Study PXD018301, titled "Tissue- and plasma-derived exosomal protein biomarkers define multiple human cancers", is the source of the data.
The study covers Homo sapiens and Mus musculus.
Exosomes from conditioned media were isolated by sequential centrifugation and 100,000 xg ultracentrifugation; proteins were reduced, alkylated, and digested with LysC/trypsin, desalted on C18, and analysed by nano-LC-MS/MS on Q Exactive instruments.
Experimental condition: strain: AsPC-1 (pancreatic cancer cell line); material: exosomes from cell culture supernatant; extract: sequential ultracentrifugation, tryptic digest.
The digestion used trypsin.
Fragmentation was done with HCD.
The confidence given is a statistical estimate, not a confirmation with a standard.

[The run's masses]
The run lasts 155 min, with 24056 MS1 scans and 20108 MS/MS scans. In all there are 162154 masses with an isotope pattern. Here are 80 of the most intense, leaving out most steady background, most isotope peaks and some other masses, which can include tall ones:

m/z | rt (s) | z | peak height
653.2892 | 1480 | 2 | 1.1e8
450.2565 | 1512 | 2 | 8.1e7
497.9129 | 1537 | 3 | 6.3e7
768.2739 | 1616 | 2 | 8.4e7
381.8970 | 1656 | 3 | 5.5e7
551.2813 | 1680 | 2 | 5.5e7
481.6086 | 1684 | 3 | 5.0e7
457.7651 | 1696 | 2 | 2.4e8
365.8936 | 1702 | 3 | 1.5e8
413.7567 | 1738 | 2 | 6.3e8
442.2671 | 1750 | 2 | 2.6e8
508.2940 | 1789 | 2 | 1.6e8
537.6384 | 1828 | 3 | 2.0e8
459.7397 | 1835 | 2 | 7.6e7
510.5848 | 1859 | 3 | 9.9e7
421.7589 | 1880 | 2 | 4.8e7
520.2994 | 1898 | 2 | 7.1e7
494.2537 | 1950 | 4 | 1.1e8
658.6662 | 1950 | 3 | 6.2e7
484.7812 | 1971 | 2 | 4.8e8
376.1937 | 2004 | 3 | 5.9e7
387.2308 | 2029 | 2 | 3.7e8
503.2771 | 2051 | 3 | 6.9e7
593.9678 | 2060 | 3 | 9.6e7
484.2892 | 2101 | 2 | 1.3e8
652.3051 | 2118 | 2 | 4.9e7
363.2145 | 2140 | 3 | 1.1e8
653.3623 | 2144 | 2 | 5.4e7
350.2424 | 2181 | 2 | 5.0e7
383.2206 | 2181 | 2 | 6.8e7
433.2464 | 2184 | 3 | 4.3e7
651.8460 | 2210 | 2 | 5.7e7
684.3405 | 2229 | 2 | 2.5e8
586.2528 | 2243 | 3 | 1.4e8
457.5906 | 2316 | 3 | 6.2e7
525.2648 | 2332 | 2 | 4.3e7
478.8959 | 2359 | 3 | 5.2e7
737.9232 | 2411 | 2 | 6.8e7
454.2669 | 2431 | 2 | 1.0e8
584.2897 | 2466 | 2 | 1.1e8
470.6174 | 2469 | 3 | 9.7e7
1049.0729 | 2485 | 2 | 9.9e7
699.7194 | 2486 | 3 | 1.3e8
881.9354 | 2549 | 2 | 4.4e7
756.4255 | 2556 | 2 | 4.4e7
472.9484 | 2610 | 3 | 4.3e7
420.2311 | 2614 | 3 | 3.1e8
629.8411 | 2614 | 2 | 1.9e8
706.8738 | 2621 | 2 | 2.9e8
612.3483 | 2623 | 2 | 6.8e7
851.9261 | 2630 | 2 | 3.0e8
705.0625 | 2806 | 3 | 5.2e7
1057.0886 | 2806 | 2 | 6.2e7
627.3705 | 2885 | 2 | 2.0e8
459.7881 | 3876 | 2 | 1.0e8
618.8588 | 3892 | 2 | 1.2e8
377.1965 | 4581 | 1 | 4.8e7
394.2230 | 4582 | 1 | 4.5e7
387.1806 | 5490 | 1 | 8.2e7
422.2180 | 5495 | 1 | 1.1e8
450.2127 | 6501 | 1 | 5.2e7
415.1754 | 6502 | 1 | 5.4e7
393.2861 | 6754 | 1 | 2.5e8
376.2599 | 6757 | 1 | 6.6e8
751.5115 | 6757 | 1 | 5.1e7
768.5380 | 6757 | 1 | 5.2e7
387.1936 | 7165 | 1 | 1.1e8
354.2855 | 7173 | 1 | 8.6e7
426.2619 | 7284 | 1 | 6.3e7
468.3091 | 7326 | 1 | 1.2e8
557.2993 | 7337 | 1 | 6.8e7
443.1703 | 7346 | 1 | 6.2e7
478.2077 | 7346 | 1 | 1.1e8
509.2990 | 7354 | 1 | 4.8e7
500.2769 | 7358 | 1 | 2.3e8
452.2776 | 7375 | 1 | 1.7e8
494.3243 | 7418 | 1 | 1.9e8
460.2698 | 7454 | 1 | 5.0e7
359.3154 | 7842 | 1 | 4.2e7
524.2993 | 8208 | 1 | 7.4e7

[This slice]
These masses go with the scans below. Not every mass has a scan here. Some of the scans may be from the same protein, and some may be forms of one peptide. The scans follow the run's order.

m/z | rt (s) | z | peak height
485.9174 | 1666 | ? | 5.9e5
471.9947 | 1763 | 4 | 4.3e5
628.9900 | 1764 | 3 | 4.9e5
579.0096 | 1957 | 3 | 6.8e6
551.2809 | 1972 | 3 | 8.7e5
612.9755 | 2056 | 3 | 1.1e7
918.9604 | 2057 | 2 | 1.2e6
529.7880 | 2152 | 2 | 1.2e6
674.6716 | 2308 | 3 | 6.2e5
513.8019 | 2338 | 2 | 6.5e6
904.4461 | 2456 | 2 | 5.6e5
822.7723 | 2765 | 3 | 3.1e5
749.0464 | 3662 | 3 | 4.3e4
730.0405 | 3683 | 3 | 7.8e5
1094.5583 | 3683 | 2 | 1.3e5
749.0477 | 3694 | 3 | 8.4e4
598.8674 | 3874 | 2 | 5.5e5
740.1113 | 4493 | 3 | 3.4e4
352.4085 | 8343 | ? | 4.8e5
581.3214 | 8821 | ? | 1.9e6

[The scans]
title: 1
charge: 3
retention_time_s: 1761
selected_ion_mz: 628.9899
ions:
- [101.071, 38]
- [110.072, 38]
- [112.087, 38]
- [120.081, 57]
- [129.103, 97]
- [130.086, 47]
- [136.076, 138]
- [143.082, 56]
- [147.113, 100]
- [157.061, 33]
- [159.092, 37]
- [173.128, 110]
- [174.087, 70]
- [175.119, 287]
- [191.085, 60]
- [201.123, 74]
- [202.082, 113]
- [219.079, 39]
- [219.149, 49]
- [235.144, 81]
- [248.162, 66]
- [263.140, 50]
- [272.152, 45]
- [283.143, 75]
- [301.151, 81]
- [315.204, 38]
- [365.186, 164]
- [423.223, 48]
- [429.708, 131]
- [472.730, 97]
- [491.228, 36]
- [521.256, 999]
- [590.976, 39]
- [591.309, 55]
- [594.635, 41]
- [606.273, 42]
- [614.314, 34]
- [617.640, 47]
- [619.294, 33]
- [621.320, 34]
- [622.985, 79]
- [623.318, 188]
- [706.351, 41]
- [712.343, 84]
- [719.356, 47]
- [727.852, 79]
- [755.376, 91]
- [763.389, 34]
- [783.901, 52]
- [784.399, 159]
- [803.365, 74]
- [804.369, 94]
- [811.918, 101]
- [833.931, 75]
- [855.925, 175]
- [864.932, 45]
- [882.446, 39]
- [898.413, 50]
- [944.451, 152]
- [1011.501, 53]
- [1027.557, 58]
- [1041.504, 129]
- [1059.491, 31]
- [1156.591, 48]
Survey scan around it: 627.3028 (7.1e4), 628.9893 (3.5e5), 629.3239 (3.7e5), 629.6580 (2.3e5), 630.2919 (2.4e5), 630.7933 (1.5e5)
Ions assigned:
| m/z | ion |
|---|---|
| 112.087 | imm(R-NH3) |
| 174.087 | a2 |
| 175.119 | y1 |
| 202.082 | b2 |
| 272.152 | y4^2 |
| 283.143 | b3-H2O |
| 301.151 | b3 |
| 365.186 | y6^2 |
| 429.708 | y7^2 |
| 590.976 | y15^3 |
| 591.309 | y15^3+i |
| 622.985 | prec-H2O^3 |
| 623.318 | prec-NH3^3 |
| 712.343 | y6-NH3 |
| 727.852 | y12-NH3^2 |
| 783.901 | y13-H2O^2 |
| 784.399 | y13-NH3^2 |
| 833.931 | y14-NH3^2 |
| 855.925 | b15^2 |
| 1027.557 | b9 |
| 1156.591 | b10 |
Best candidate: NSVLTNRIEEGERPDR, probable

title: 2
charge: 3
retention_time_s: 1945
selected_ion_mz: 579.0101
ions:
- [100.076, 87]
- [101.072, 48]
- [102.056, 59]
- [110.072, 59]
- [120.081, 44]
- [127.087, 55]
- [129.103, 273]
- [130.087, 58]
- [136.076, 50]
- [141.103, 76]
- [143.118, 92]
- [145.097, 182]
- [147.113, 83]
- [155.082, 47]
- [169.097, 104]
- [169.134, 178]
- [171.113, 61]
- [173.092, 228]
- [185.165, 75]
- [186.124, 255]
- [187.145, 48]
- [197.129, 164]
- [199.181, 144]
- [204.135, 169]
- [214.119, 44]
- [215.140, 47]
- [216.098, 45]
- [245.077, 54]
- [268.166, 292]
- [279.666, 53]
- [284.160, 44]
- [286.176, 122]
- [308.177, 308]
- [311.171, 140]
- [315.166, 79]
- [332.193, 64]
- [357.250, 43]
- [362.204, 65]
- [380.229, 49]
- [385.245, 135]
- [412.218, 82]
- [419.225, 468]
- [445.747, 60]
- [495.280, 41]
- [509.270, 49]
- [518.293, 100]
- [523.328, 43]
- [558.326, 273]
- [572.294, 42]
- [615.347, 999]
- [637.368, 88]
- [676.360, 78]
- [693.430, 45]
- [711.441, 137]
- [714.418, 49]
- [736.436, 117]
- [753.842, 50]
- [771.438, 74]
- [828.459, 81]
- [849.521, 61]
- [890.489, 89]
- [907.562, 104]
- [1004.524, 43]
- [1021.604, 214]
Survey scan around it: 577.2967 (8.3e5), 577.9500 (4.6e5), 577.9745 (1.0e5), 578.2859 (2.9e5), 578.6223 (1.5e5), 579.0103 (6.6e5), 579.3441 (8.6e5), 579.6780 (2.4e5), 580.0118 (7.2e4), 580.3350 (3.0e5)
Ions assigned:
| m/z | ion |
|---|---|
| 102.056 | imm(E) |
| 120.081 | imm(F) |
| 129.103 | y1-H2O |
| 130.087 | y1-NH3 |
| 147.113 | y1 |
| 187.145 | y3^2 |
| 279.666 | b5^2 |
| 308.177 | b6^2 |
| 315.166 | internal-SGGL |
| 523.328 | y9-H2O^2 |
| 558.326 | b5 |
| 615.347 | b6 |
| 676.360 | y13^2 |
| 849.521 | y7 |
Best candidate: KRVSSGGLTESLFILK, probable

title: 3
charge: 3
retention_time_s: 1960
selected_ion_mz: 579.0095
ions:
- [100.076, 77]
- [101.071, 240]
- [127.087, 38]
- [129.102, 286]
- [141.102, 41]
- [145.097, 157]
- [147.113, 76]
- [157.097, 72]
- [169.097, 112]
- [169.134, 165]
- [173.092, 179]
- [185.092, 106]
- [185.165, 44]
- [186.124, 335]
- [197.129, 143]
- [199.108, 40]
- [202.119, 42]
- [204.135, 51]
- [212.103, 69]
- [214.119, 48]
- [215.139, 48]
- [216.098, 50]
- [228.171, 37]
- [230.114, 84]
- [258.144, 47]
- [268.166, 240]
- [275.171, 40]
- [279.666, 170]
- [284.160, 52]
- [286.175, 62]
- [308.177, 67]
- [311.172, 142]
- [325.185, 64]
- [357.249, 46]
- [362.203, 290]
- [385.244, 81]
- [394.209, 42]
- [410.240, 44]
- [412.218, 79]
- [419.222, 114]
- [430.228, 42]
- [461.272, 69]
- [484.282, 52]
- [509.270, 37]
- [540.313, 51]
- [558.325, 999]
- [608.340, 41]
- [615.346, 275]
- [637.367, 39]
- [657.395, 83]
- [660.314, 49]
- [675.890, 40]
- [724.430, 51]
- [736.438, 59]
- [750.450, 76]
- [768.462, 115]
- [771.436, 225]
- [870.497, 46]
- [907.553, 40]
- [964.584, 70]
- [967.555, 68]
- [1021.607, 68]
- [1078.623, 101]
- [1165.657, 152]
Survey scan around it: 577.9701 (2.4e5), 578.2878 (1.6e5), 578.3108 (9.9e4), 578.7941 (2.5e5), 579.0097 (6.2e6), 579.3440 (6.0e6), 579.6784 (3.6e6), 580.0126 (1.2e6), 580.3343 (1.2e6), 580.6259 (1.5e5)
The same precursor as scan 2 and at about the same time. Shared peaks include scan 2's b5, b5^2, b6 and b6^2.
Ions assigned:
| m/z | ion |
|---|---|
| 279.666 | b5^2 |
| 308.177 | b6^2 |
| 540.313 | b5-H2O |
| 558.325 | b5 |
| 615.346 | b6 |
Best candidate: KRVSSGGLTESLFILK, likely

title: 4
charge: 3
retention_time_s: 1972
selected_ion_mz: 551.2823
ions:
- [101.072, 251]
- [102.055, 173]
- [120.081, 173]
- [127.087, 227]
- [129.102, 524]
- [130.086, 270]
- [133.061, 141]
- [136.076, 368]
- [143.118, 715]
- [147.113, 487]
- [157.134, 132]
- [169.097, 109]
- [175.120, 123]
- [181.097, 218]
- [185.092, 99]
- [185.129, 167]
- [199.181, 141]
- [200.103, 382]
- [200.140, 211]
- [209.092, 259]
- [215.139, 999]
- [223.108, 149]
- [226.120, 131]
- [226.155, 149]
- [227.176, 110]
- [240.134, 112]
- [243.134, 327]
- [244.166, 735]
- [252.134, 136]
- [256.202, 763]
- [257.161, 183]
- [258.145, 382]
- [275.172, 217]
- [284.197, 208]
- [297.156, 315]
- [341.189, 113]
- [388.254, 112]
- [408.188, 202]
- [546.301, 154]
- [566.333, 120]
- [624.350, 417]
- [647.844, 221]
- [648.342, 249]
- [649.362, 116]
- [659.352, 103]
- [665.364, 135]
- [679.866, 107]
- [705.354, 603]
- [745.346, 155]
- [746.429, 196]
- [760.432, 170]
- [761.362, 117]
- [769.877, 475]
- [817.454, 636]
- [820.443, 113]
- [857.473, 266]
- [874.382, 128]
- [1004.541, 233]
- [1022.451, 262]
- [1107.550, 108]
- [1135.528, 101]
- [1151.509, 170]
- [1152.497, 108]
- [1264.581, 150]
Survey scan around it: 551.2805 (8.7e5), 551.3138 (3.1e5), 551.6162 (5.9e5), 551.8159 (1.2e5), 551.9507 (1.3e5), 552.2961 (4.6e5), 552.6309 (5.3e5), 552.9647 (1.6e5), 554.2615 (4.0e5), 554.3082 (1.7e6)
Ions assigned:
| m/z | ion |
|---|---|
| 101.072 | imm(Q) |
| 102.055 | imm(E) |
| 129.102 | y1-H2O |
| 130.086 | y1-NH3 |
| 136.076 | imm(Y) |
| 147.113 | y1 |
| 215.139 | a2 |
| 243.134 | b2 |
| 257.161 | y2-H2O |
| 258.145 | y2-NH3 |
| 275.172 | y2 |
| 388.254 | y3 |
| 647.844 | y11^2 |
| 648.342 | y11^2+i |
| 665.364 | y5 |
| 705.354 | y12^2 |
| 761.362 | y13-NH3^2 |
| 769.877 | y13^2 |
| 1264.581 | b11 |
Best candidate: LEDGRTLSDYNIQK, confident

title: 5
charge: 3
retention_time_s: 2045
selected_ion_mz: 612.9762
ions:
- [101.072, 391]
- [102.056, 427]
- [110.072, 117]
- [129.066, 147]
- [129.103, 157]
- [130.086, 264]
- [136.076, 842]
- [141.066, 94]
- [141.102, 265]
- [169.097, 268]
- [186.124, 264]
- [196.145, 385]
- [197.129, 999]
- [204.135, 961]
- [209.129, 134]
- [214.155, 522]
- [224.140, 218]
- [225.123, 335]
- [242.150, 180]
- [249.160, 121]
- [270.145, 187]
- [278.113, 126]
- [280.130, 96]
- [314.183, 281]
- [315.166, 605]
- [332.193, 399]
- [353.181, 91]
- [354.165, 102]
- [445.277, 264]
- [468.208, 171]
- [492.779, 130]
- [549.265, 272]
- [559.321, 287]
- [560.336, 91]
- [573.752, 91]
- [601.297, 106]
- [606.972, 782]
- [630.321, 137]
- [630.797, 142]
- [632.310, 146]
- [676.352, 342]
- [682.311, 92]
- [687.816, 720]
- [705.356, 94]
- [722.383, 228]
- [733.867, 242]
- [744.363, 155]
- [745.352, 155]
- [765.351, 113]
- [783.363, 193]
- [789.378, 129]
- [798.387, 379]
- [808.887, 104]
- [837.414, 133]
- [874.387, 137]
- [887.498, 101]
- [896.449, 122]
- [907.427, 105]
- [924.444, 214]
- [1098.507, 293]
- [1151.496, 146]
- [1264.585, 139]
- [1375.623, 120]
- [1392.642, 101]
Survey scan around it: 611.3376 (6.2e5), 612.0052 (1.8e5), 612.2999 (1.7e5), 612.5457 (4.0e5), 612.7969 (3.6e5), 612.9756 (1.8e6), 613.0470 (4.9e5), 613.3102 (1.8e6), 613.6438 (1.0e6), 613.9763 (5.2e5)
Ions assigned: no ion series assigned
Best candidate: no reliable match

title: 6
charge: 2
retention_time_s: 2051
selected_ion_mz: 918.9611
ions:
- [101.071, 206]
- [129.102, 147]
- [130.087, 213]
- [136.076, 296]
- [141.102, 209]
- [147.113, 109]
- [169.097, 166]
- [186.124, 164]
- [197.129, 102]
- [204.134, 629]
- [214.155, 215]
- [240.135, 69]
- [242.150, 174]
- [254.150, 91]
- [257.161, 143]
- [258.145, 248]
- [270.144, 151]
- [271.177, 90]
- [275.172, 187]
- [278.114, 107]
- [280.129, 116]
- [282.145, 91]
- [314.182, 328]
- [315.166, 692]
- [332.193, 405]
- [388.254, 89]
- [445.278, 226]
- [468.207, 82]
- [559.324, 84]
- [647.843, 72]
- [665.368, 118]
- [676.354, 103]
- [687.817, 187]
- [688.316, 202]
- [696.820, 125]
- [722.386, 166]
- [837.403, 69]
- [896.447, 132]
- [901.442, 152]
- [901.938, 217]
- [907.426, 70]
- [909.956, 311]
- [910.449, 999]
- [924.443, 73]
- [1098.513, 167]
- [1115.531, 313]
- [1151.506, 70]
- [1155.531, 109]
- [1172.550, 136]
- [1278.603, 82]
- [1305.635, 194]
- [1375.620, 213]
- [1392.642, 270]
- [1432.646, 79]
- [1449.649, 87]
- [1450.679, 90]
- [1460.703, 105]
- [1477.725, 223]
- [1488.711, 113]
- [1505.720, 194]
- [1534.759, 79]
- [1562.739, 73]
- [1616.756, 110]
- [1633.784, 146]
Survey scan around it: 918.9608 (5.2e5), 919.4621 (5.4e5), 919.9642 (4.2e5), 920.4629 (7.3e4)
Ions assigned: no ion series assigned
Best candidate: unknown

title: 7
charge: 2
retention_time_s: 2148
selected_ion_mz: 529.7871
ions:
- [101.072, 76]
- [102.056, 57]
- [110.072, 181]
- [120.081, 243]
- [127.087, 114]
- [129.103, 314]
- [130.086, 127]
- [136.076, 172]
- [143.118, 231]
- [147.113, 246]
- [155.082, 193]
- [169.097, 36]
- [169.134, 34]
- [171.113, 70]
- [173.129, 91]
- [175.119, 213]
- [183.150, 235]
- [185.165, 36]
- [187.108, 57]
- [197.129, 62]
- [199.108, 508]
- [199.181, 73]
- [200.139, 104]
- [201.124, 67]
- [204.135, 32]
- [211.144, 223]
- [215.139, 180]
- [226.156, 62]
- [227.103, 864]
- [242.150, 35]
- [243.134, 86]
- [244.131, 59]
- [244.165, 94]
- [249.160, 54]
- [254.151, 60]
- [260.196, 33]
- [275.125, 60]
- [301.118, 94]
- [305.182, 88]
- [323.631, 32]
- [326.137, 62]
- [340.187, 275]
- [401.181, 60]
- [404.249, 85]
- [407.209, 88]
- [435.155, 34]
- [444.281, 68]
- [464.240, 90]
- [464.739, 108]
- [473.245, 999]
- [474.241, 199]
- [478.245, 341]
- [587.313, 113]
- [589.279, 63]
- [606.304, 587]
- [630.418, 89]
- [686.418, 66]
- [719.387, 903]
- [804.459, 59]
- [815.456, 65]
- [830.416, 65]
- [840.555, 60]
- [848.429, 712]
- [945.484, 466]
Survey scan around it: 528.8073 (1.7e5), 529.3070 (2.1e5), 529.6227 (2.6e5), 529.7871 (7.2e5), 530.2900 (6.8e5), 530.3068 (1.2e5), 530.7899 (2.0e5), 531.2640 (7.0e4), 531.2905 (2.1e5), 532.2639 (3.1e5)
Ions assigned:
| m/z | ion |
|---|---|
| 101.072 | imm(Q) |
| 102.056 | imm(E) |
| 175.119 | y1 |
| 183.150 | a2 |
| 199.108 | internal-PE-CO |
| 211.144 | b2 |
| 215.139 | internal-EI-CO |
| 227.103 | internal-PE |
| 242.150 | internal-IQ |
| 243.134 | internal-EI |
| 340.187 | b3 |
| 407.209 | y3 |
| 464.240 | y8-H2O^2 |
| 473.245 | y8^2 |
| 478.245 | y4 |
| 589.279 | y5-NH3 |
| 606.304 | y5 |
| 719.387 | y6 |
| 830.416 | y7-H2O |
| 848.429 | y7 |
| 945.484 | y8 |
Best candidate: IPEIQATMR, confident

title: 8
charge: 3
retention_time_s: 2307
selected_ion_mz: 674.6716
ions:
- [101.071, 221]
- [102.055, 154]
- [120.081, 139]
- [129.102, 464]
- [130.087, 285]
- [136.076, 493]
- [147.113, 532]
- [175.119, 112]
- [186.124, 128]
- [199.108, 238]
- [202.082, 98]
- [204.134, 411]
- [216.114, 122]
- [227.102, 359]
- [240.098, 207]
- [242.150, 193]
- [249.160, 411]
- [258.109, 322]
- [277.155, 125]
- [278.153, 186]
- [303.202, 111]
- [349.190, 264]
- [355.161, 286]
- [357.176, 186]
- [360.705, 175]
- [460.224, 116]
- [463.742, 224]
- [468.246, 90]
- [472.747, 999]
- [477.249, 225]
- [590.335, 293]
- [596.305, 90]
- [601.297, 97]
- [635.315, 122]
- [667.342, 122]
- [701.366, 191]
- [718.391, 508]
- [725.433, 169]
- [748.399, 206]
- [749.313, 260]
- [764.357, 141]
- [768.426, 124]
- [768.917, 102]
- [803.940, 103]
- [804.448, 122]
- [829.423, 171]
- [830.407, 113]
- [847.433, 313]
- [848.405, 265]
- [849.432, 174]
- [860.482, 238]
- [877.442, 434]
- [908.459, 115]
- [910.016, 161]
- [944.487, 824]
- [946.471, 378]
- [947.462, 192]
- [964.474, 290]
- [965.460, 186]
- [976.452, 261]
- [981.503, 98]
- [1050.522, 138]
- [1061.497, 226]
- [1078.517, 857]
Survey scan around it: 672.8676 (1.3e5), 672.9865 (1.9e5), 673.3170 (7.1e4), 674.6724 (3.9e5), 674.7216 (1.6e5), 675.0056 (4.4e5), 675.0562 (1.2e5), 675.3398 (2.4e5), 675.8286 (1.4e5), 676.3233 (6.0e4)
Ions assigned:
| m/z | ion |
|---|---|
| 101.071 | imm(Q) |
| 102.055 | imm(E) |
| 129.102 | y1-H2O |
| 130.087 | y1-NH3 |
| 136.076 | imm(Y) |
| 147.113 | y1 |
| 199.108 | internal-PE-CO |
| 202.082 | internal-SN |
| 227.102 | internal-PE |
| 240.098 | internal-EQ-H2O |
| 242.150 | internal-QL |
| 249.160 | a2 |
| 258.109 | internal-EQ |
| 277.155 | b2 |
| 278.153 | y2 |
| 349.190 | y3 |
| 355.161 | internal-PEQ |
| 460.224 | y4-NH3 |
| 463.742 | y8-H2O^2 |
| 468.246 | internal-PEQL |
| 472.747 | y8^2 |
| 477.249 | y4 |
| 590.335 | y5 |
| 596.305 | internal-PEQLQ |
| 635.315 | b5 |
| 667.342 | internal-PEQLQA |
| 701.366 | y6-NH3 |
| 718.391 | y6 |
| 748.399 | b6 |
| 829.423 | y7-H2O |
| 830.407 | y7-NH3 |
| 847.433 | y7 |
| 877.442 | b7 |
| 944.487 | y8 |
| 946.471 | b8-H2O |
| 964.474 | b8 |
| 1050.522 | a9 |
| 1061.497 | b9-NH3 |
| 1078.517 | b9 |
Best candidate: LYDRSLESNPEQLQAMK, confident

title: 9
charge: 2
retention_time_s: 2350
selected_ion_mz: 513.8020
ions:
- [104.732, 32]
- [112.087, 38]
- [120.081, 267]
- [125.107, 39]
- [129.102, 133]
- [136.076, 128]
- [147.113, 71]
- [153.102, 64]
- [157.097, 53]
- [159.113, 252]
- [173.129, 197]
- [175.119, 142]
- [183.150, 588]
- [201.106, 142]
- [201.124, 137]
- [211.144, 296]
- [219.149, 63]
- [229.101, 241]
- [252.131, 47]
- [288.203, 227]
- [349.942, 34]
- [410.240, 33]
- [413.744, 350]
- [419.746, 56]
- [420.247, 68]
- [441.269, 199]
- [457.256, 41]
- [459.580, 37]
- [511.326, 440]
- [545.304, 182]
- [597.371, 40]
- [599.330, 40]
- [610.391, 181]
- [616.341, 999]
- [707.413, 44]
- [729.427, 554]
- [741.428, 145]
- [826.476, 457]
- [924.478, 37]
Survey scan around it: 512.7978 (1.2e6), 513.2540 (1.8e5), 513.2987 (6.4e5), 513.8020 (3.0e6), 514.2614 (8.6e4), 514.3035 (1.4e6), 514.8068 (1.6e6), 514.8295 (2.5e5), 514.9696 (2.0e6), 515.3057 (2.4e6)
Ions assigned:
| m/z | ion |
|---|---|
| 112.087 | imm(R-NH3) |
| 173.129 | a2 |
| 175.119 | y1 |
| 183.150 | internal-PL-CO |
| 201.124 | b2 |
| 211.144 | internal-PL |
| 288.203 | y2 |
| 410.240 | internal-PLAQ |
| 413.744 | y7^2 |
| 457.256 | y8^2 |
| 545.304 | y4 |
| 616.341 | y5 |
| 729.427 | y6 |
| 826.476 | y7 |
Best candidate: LSPLAQELR, confident

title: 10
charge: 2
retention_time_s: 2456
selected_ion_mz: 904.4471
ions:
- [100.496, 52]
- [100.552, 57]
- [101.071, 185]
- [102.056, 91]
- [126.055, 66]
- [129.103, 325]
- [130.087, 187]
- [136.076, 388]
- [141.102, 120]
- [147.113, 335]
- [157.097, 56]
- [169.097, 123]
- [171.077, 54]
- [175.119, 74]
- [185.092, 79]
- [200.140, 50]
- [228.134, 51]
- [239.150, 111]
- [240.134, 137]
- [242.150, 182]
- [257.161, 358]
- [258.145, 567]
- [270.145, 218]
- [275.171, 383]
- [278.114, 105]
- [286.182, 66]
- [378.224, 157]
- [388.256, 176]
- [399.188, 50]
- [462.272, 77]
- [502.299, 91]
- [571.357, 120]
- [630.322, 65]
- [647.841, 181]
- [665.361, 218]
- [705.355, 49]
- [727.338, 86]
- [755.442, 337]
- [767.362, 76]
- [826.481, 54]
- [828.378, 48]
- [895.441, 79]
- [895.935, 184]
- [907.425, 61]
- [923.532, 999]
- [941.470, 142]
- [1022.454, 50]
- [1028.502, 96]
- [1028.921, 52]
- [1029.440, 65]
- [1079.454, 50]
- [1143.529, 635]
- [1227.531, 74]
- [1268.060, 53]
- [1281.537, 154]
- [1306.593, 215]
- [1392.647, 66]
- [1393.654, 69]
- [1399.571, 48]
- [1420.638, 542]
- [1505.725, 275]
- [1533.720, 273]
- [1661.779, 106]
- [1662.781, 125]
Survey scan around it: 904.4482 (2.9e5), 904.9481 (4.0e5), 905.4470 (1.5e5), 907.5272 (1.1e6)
Compared with scan 4, this peptide measures about 156.05 Da heavier. Recurring here: scan 4's y1, y2, y3, y5, y11^2 and y12^2. Moved by the same mass: scan 4's b2 to 399.188 (b3 here), b11 to 1420.638 (b12 here).
Ions assigned:
| m/z | ion |
|---|---|
| 101.071 | imm(Q) |
| 102.056 | imm(E) |
| 129.103 | y1-H2O |
| 130.087 | y1-NH3 |
| 136.076 | imm(Y) |
| 147.113 | y1 |
| 200.140 | internal-NI-CO |
| 228.134 | internal-NI |
| 242.150 | a2 |
| 257.161 | y2-H2O |
| 258.145 | y2-NH3 |
| 270.145 | b2 |
| 275.171 | y2 |
| 278.114 | internal-YN |
| 388.256 | y3 |
| 399.188 | b3 |
| 502.299 | y4 |
| 647.841 | y11^2 |
| 665.361 | y5 |
| 705.355 | y12^2 |
| 727.338 | b6 |
| 767.362 | b13^2 |
| 828.378 | b7 |
| 895.441 | prec-H2O^2 |
| 895.935 | prec-NH3^2 |
| 941.470 | b8 |
| 1028.502 | b9 |
| 1143.529 | b10 |
| 1306.593 | b11 |
| 1392.647 | a12 |
| 1393.654 | a12+i |
| 1420.638 | b12 |
| 1505.725 | a13 |
| 1533.720 | b13 |
| 1661.779 | b14 |
| 1662.781 | b14+i |
Best candidate: [Formyl]-QLEDGRTLSDYNIQK, probable

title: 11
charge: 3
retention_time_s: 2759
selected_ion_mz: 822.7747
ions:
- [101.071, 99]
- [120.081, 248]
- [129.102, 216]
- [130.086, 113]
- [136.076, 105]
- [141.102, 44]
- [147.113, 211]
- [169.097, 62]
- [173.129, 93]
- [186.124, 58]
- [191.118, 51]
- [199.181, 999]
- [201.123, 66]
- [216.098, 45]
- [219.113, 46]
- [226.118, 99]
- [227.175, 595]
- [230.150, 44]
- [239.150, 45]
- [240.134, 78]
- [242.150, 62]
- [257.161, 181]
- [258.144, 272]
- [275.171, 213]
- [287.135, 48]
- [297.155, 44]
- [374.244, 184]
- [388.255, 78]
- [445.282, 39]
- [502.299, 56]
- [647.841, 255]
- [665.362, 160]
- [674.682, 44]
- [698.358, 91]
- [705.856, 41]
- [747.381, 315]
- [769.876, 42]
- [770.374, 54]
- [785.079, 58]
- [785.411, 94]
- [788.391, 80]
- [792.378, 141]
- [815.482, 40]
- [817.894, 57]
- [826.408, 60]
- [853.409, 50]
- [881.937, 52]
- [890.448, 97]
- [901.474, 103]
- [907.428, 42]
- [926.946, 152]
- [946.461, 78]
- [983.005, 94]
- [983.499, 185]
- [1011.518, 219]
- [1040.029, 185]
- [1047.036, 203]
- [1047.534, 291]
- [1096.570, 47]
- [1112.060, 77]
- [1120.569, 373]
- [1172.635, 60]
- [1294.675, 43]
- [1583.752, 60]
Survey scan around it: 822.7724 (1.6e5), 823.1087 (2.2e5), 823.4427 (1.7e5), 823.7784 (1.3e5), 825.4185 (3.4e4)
Compared with scan 4, the neutral mass is about 814.48 Da heavier. Recurring here: scan 4's y1, y2, y3, y5, y11^2 and y13^2.
Ions assigned:
| m/z | ion |
|---|---|
| 101.071 | imm(Q) |
| 120.081 | imm(F) |
| 129.102 | y1-H2O |
| 130.086 | y1-NH3 |
| 136.076 | imm(Y) |
| 147.113 | y1 |
| 173.129 | internal-LS-CO |
| 191.118 | internal-FA-CO |
| 199.181 | a2 |
| 201.123 | internal-LS |
| 219.113 | internal-FA |
| 227.175 | b2 |
| 242.150 | internal-QL |
| 257.161 | y2-H2O |
| 258.144 | y2-NH3 |
| 275.171 | y2 |
| 374.244 | b3 |
| 388.255 | y3 |
| 445.282 | b4 |
| 502.299 | b5 |
| 647.841 | y11^2 |
| 665.362 | y5 |
| 698.358 | y18^3 |
| 747.381 | y19^3 |
| 769.876 | y13^2 |
| 770.374 | y13^2+i |
| 785.079 | y20^3 |
| 785.411 | y20^3+i |
| 815.482 | b7 |
| 881.937 | y15-NH3^2 |
| 890.448 | y15^2 |
| 901.474 | b16^2 |
| 983.005 | b17^2 |
| 983.499 | b17^2+i |
| 1011.518 | y17^2 |
| 1040.029 | b18^2 |
| 1047.036 | y18^2 |
| 1047.534 | y18^2+i |
| 1096.570 | b19^2 |
| 1112.060 | y19-NH3^2 |
| 1120.569 | y19^2 |
| 1172.635 | b10 |
| 1294.675 | y11 |
Best candidate: LIFAGK[Carbamidomethyl]QLEDGRTLSDYNIQK, likely

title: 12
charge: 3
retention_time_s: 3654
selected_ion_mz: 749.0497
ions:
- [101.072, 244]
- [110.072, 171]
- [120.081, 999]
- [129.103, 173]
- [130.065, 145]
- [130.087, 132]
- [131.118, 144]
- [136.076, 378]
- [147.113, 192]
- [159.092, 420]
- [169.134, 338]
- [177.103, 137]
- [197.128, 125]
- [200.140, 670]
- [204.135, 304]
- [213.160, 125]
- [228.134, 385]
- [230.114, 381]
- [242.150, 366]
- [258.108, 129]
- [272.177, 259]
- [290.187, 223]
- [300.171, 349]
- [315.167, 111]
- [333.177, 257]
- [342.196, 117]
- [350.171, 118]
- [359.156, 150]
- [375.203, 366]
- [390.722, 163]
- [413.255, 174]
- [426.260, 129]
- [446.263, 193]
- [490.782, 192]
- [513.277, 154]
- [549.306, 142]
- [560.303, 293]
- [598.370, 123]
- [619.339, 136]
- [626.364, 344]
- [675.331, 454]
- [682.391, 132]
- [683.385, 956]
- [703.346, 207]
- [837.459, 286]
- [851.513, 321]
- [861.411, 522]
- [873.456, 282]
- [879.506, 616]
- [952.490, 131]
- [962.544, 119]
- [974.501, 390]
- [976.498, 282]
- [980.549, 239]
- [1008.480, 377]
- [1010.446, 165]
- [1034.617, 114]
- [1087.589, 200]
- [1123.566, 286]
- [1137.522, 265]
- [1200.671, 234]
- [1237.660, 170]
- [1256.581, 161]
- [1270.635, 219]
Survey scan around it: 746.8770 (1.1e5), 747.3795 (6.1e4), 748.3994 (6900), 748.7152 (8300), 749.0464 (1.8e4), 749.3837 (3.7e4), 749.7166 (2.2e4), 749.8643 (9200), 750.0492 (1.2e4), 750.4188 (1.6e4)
Ions assigned:
| m/z | ion |
|---|---|
| 101.072 | imm(Q) |
| 120.081 | imm(F) |
| 129.103 | y1-H2O |
| 130.087 | y1-NH3 |
| 147.113 | y1 |
| 159.092 | imm(W) |
| 169.134 | internal-PV-CO |
| 197.128 | internal-PV |
| 200.140 | internal-NL-CO |
| 228.134 | internal-NL |
| 230.114 | internal-TQ |
| 242.150 | internal-QL |
| 258.108 | internal-EQ |
| 315.167 | y2-H2O |
| 333.177 | y2 |
| 342.196 | b6^2 |
| 359.156 | internal-TQE |
| 390.722 | b7^2 |
| 446.263 | y3 |
| 490.782 | b9^2 |
| 513.277 | b4 |
| 560.303 | y4 |
| 598.370 | a5 |
| 626.364 | b5 |
| 675.331 | y5 |
| 683.385 | b6 |
| 851.513 | a8 |
| 861.411 | y6 |
| 879.506 | b8 |
| 962.544 | b9-H2O |
| 980.549 | b9 |
| 1008.480 | y7 |
| 1137.522 | y8 |
| 1237.660 | b11 |
Best candidate: VREQLGPVTQEFWDNLE[Carbamidomethyl]K, likely

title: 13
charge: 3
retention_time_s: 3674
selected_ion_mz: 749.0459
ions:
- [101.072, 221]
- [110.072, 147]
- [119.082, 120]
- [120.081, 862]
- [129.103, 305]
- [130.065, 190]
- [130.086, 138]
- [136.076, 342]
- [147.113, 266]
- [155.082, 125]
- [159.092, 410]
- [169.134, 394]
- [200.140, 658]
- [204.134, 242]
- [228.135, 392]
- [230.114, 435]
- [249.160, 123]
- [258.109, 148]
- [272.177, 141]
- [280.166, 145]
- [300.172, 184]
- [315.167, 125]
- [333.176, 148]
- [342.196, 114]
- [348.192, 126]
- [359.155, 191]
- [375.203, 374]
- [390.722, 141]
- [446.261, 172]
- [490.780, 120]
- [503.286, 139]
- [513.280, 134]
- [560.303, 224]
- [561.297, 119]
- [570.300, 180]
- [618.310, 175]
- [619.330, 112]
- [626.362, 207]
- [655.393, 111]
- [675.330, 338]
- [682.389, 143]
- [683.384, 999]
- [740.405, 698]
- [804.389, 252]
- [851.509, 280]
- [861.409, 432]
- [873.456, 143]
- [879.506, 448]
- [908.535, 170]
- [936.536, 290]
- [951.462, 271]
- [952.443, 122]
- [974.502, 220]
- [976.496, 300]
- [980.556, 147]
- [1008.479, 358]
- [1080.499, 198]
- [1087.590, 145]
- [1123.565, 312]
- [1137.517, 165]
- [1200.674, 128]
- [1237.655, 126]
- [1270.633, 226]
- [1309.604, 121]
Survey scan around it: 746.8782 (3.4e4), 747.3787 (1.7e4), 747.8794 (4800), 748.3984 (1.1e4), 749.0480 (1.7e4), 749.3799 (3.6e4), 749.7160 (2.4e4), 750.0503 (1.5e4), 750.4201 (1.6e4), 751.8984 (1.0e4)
Ions assigned: no ion series assigned
Best candidate: none found

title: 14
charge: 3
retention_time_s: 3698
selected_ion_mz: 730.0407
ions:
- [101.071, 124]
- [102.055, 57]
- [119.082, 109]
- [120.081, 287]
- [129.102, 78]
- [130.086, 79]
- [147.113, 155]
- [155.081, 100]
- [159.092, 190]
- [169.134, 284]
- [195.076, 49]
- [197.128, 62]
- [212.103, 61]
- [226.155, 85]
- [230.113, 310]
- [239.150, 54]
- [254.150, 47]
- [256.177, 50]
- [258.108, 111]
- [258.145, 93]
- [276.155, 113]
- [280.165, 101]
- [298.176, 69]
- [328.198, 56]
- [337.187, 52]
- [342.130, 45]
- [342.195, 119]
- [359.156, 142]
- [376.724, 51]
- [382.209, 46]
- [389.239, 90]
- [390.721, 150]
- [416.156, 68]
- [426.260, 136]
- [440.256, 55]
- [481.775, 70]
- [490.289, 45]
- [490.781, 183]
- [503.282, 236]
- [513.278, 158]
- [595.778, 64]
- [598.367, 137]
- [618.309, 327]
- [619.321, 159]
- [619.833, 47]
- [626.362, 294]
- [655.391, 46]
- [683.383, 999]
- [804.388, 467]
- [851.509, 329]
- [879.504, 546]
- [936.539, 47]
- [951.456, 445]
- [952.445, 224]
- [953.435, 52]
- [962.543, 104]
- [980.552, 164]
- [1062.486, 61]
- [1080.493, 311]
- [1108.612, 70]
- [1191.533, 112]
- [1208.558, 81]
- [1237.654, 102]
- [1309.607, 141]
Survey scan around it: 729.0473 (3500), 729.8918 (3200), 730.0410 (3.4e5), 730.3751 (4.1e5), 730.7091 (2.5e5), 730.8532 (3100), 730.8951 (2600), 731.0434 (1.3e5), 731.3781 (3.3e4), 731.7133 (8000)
Ions assigned:
| m/z | ion |
|---|---|
| 101.071 | imm(Q) |
| 102.055 | imm(E) |
| 120.081 | b2-NH3^2 |
| 129.102 | y1-H2O |
| 130.086 | y1-NH3 |
| 147.113 | y1 |
| 155.081 | internal-GP |
| 159.092 | imm(W) |
| 169.134 | internal-PV-CO |
| 197.128 | internal-PV |
| 212.103 | internal-TQ-H2O |
| 230.113 | internal-TQ |
| 239.150 | b2-NH3 |
| 254.150 | internal-GPV |
| 256.177 | b2 |
| 258.108 | internal-EQ |
| 258.145 | y2-H2O |
| 276.155 | y2 |
| 280.165 | internal-PVT-H2O |
| 298.176 | internal-PVT |
| 342.195 | b6^2 |
| 359.156 | internal-TQE |
| 382.209 | b7-NH3^2 |
| 389.239 | y3 |
| 390.721 | b7^2 |
| 416.156 | internal-WDN |
| 440.256 | b8^2 |
| 481.775 | b9-H2O^2 |
| 490.781 | b9^2 |
| 503.282 | y4 |
| 513.278 | b4 |
| 595.778 | y9-H2O^2 |
| 598.367 | a5 |
| 618.309 | y5 |
| 626.362 | b5 |
| 655.391 | a6 |
| 683.383 | b6 |
| 804.388 | y6 |
| 851.509 | a8 |
| 879.504 | b8 |
| 951.456 | y7 |
| 962.543 | b9-H2O |
| 980.552 | b9 |
| 1062.486 | y8-H2O |
| 1080.493 | y8 |
| 1108.612 | b10 |
| 1191.533 | y9-NH3 |
| 1208.558 | y9 |
| 1237.654 | b11 |
| 1309.607 | y10 |
Best candidate: VREQLGPVTQEFWDNLEK, confident

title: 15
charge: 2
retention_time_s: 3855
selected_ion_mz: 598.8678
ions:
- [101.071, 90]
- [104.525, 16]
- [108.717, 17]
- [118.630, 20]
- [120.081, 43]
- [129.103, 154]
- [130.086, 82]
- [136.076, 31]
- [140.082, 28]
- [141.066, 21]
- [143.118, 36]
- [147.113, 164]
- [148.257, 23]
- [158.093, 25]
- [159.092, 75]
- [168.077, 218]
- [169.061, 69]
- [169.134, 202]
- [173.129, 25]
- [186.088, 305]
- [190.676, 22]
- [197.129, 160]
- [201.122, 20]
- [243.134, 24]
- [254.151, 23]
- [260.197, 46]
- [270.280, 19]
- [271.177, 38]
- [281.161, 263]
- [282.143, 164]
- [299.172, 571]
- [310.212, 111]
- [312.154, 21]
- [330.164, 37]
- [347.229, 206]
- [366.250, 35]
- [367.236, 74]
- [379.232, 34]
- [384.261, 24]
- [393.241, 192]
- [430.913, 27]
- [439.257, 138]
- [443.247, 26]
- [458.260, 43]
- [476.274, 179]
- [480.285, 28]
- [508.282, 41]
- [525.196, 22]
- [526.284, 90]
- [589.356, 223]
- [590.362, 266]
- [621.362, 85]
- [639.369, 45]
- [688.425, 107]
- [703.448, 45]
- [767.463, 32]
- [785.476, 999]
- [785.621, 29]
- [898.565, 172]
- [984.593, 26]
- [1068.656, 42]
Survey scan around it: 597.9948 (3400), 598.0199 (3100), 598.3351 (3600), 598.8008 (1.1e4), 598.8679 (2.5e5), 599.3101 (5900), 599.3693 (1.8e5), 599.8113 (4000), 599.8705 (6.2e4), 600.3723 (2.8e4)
Ions assigned:
| m/z | ion |
|---|---|
| 101.071 | a1 |
| 129.103 | y1-H2O |
| 130.086 | y1-NH3 |
| 147.113 | y1 |
| 158.093 | a2 |
| 168.077 | b2-H2O |
| 169.061 | b2-NH3 |
| 169.134 | internal-PV-CO |
| 173.129 | internal-SL-CO |
| 186.088 | b2 |
| 197.129 | internal-PV |
| 201.122 | internal-SL |
| 243.134 | internal-LE |
| 260.197 | y2 |
| 271.177 | a3 |
| 281.161 | b3-H2O |
| 282.143 | b3-NH3 |
| 299.172 | b3 |
| 310.212 | internal-LPV |
| 312.154 | internal-LES-H2O |
| 330.164 | internal-LES |
| 347.229 | y3 |
| 393.241 | y7^2 |
| 439.257 | internal-PVLE |
| 458.260 | y4-H2O |
| 476.274 | y4 |
| 526.284 | internal-PVLES |
| 589.356 | y5 |
| 639.369 | internal-PVLESL |
| 688.425 | y6 |
| 703.448 | b7-H2O |
| 767.463 | y7-H2O |
| 785.476 | y7 |
| 898.565 | y8 |
Best candidate: QGLLPVLESLK, confident

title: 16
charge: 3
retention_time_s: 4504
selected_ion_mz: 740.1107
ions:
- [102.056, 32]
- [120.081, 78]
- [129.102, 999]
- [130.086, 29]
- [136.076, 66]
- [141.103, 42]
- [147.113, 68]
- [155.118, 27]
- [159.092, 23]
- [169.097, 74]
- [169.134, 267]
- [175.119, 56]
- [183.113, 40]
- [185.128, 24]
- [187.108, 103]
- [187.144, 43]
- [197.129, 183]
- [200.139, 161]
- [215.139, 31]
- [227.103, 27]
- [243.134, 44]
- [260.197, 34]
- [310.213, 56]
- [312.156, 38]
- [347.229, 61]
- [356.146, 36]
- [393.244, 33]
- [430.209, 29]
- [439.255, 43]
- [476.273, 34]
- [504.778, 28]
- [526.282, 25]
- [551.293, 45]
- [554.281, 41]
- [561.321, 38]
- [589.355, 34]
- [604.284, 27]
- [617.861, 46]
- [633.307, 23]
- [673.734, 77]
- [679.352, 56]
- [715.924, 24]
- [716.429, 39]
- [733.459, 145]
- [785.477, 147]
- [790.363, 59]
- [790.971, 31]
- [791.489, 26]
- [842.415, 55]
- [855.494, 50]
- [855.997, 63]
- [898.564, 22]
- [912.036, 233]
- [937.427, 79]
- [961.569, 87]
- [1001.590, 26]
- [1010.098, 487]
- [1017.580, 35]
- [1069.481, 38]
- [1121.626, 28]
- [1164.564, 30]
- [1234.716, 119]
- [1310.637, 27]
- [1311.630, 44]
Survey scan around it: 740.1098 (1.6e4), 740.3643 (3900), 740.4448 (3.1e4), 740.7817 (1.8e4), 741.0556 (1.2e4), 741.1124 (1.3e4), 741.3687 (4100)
Against scan 15, this peptide measures about 1021.59 Da heavier. The peaks in common include scan 15's y1, y2, y3, y4, y5, y7, y7^2 and y8.
Ions assigned:
| m/z | ion |
|---|---|
| 102.056 | imm(E) |
| 129.102 | y1-H2O |
| 130.086 | y1-NH3 |
| 147.113 | y1 |
| 183.113 | b2-NH3 |
| 200.139 | b2 |
| 260.197 | y2 |
| 310.213 | internal-PVL |
| 347.229 | y3 |
| 393.244 | y7^2 |
| 439.255 | internal-PVLE |
| 476.273 | y4 |
| 554.281 | internal-PVLED |
| 589.355 | y5 |
| 673.734 | y18^3 |
| 716.429 | y19^3 |
| 733.459 | y13^2 |
| 785.477 | y7 |
| 790.971 | y14^2 |
| 855.494 | y15^2 |
| 855.997 | y15^2+i |
| 898.564 | y8 |
| 912.036 | y16^2 |
| 961.569 | y17^2 |
| 1001.590 | y18-NH3^2 |
| 1010.098 | y18^2 |
Best candidate: AKPVLEDLRQGLLPVLESLK, confident

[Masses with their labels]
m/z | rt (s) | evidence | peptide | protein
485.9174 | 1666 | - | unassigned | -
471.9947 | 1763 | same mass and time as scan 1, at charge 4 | NSVLTNRIEEGERPDR | Mov10
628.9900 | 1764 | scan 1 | NSVLTNRIEEGERPDR | Mov10
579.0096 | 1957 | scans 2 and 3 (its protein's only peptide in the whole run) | KRVSSGGLTESLFILK | Dennd1b (rests on one peptide)
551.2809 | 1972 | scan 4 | LEDGRTLSDYNIQK | UBA52 (or a close relative)
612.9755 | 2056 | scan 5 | unassigned | -
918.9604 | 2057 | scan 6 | unassigned | -
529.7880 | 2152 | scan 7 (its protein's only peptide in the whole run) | IPEIQATMR | CHMP3 (rests on one peptide)
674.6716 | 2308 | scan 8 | LYDRSLESNPEQLQAMK | Mov10
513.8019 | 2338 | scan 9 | LSPLAQELR | APOA1 of Bos taurus, a contaminant
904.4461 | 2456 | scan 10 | [Formyl]-QLEDGRTLSDYNIQK | UBA52 (or a close relative)
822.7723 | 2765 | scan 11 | LIFAGK[Carbamidomethyl]QLEDGRTLSDYNIQK (uncertain) | UBA52 (or a close relative), if the peptide is right
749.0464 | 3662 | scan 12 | VREQLGPVTQEFWDNLE[Carbamidomethyl]K (uncertain) | APOA1 of Bos taurus, a contaminant, if the peptide is right
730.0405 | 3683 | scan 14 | VREQLGPVTQEFWDNLEK | APOA1 of Bos taurus, a contaminant
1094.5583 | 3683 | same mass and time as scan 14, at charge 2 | VREQLGPVTQEFWDNLEK | APOA1 of Bos taurus, a contaminant
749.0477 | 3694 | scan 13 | unassigned | -
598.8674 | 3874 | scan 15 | QGLLPVLESLK | APOA1 of Bos taurus, a contaminant
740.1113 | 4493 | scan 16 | AKPVLEDLRQGLLPVLESLK | APOA1 of Bos taurus, a contaminant
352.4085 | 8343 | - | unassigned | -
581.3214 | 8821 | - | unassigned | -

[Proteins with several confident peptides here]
- Scans 1 and 8: 2 peptides of Putative helicase MOV-10 (Mov10, P23249, Mus musculus). These scans cover residues 265-280 and 493-509 of its 1004 residues.
- Scans 4 and 10: 2 peptides of Ubiquitin-ribosomal protein eL40 fusion protein (UBA52, P62987, Homo sapiens). These scans cover residues 49-63 of its 128 residues. Each could also come from a close relative. Scan 11 may belong here too.
- Scans 9, 14, 15 and 16: 4 peptides of Apolipoprotein A-I (APOA1, P15497, Bos taurus), a common contaminant. These scans cover residues 83-100, 164-172 and 229-248 of its 265 residues. Scan 12 may belong here too.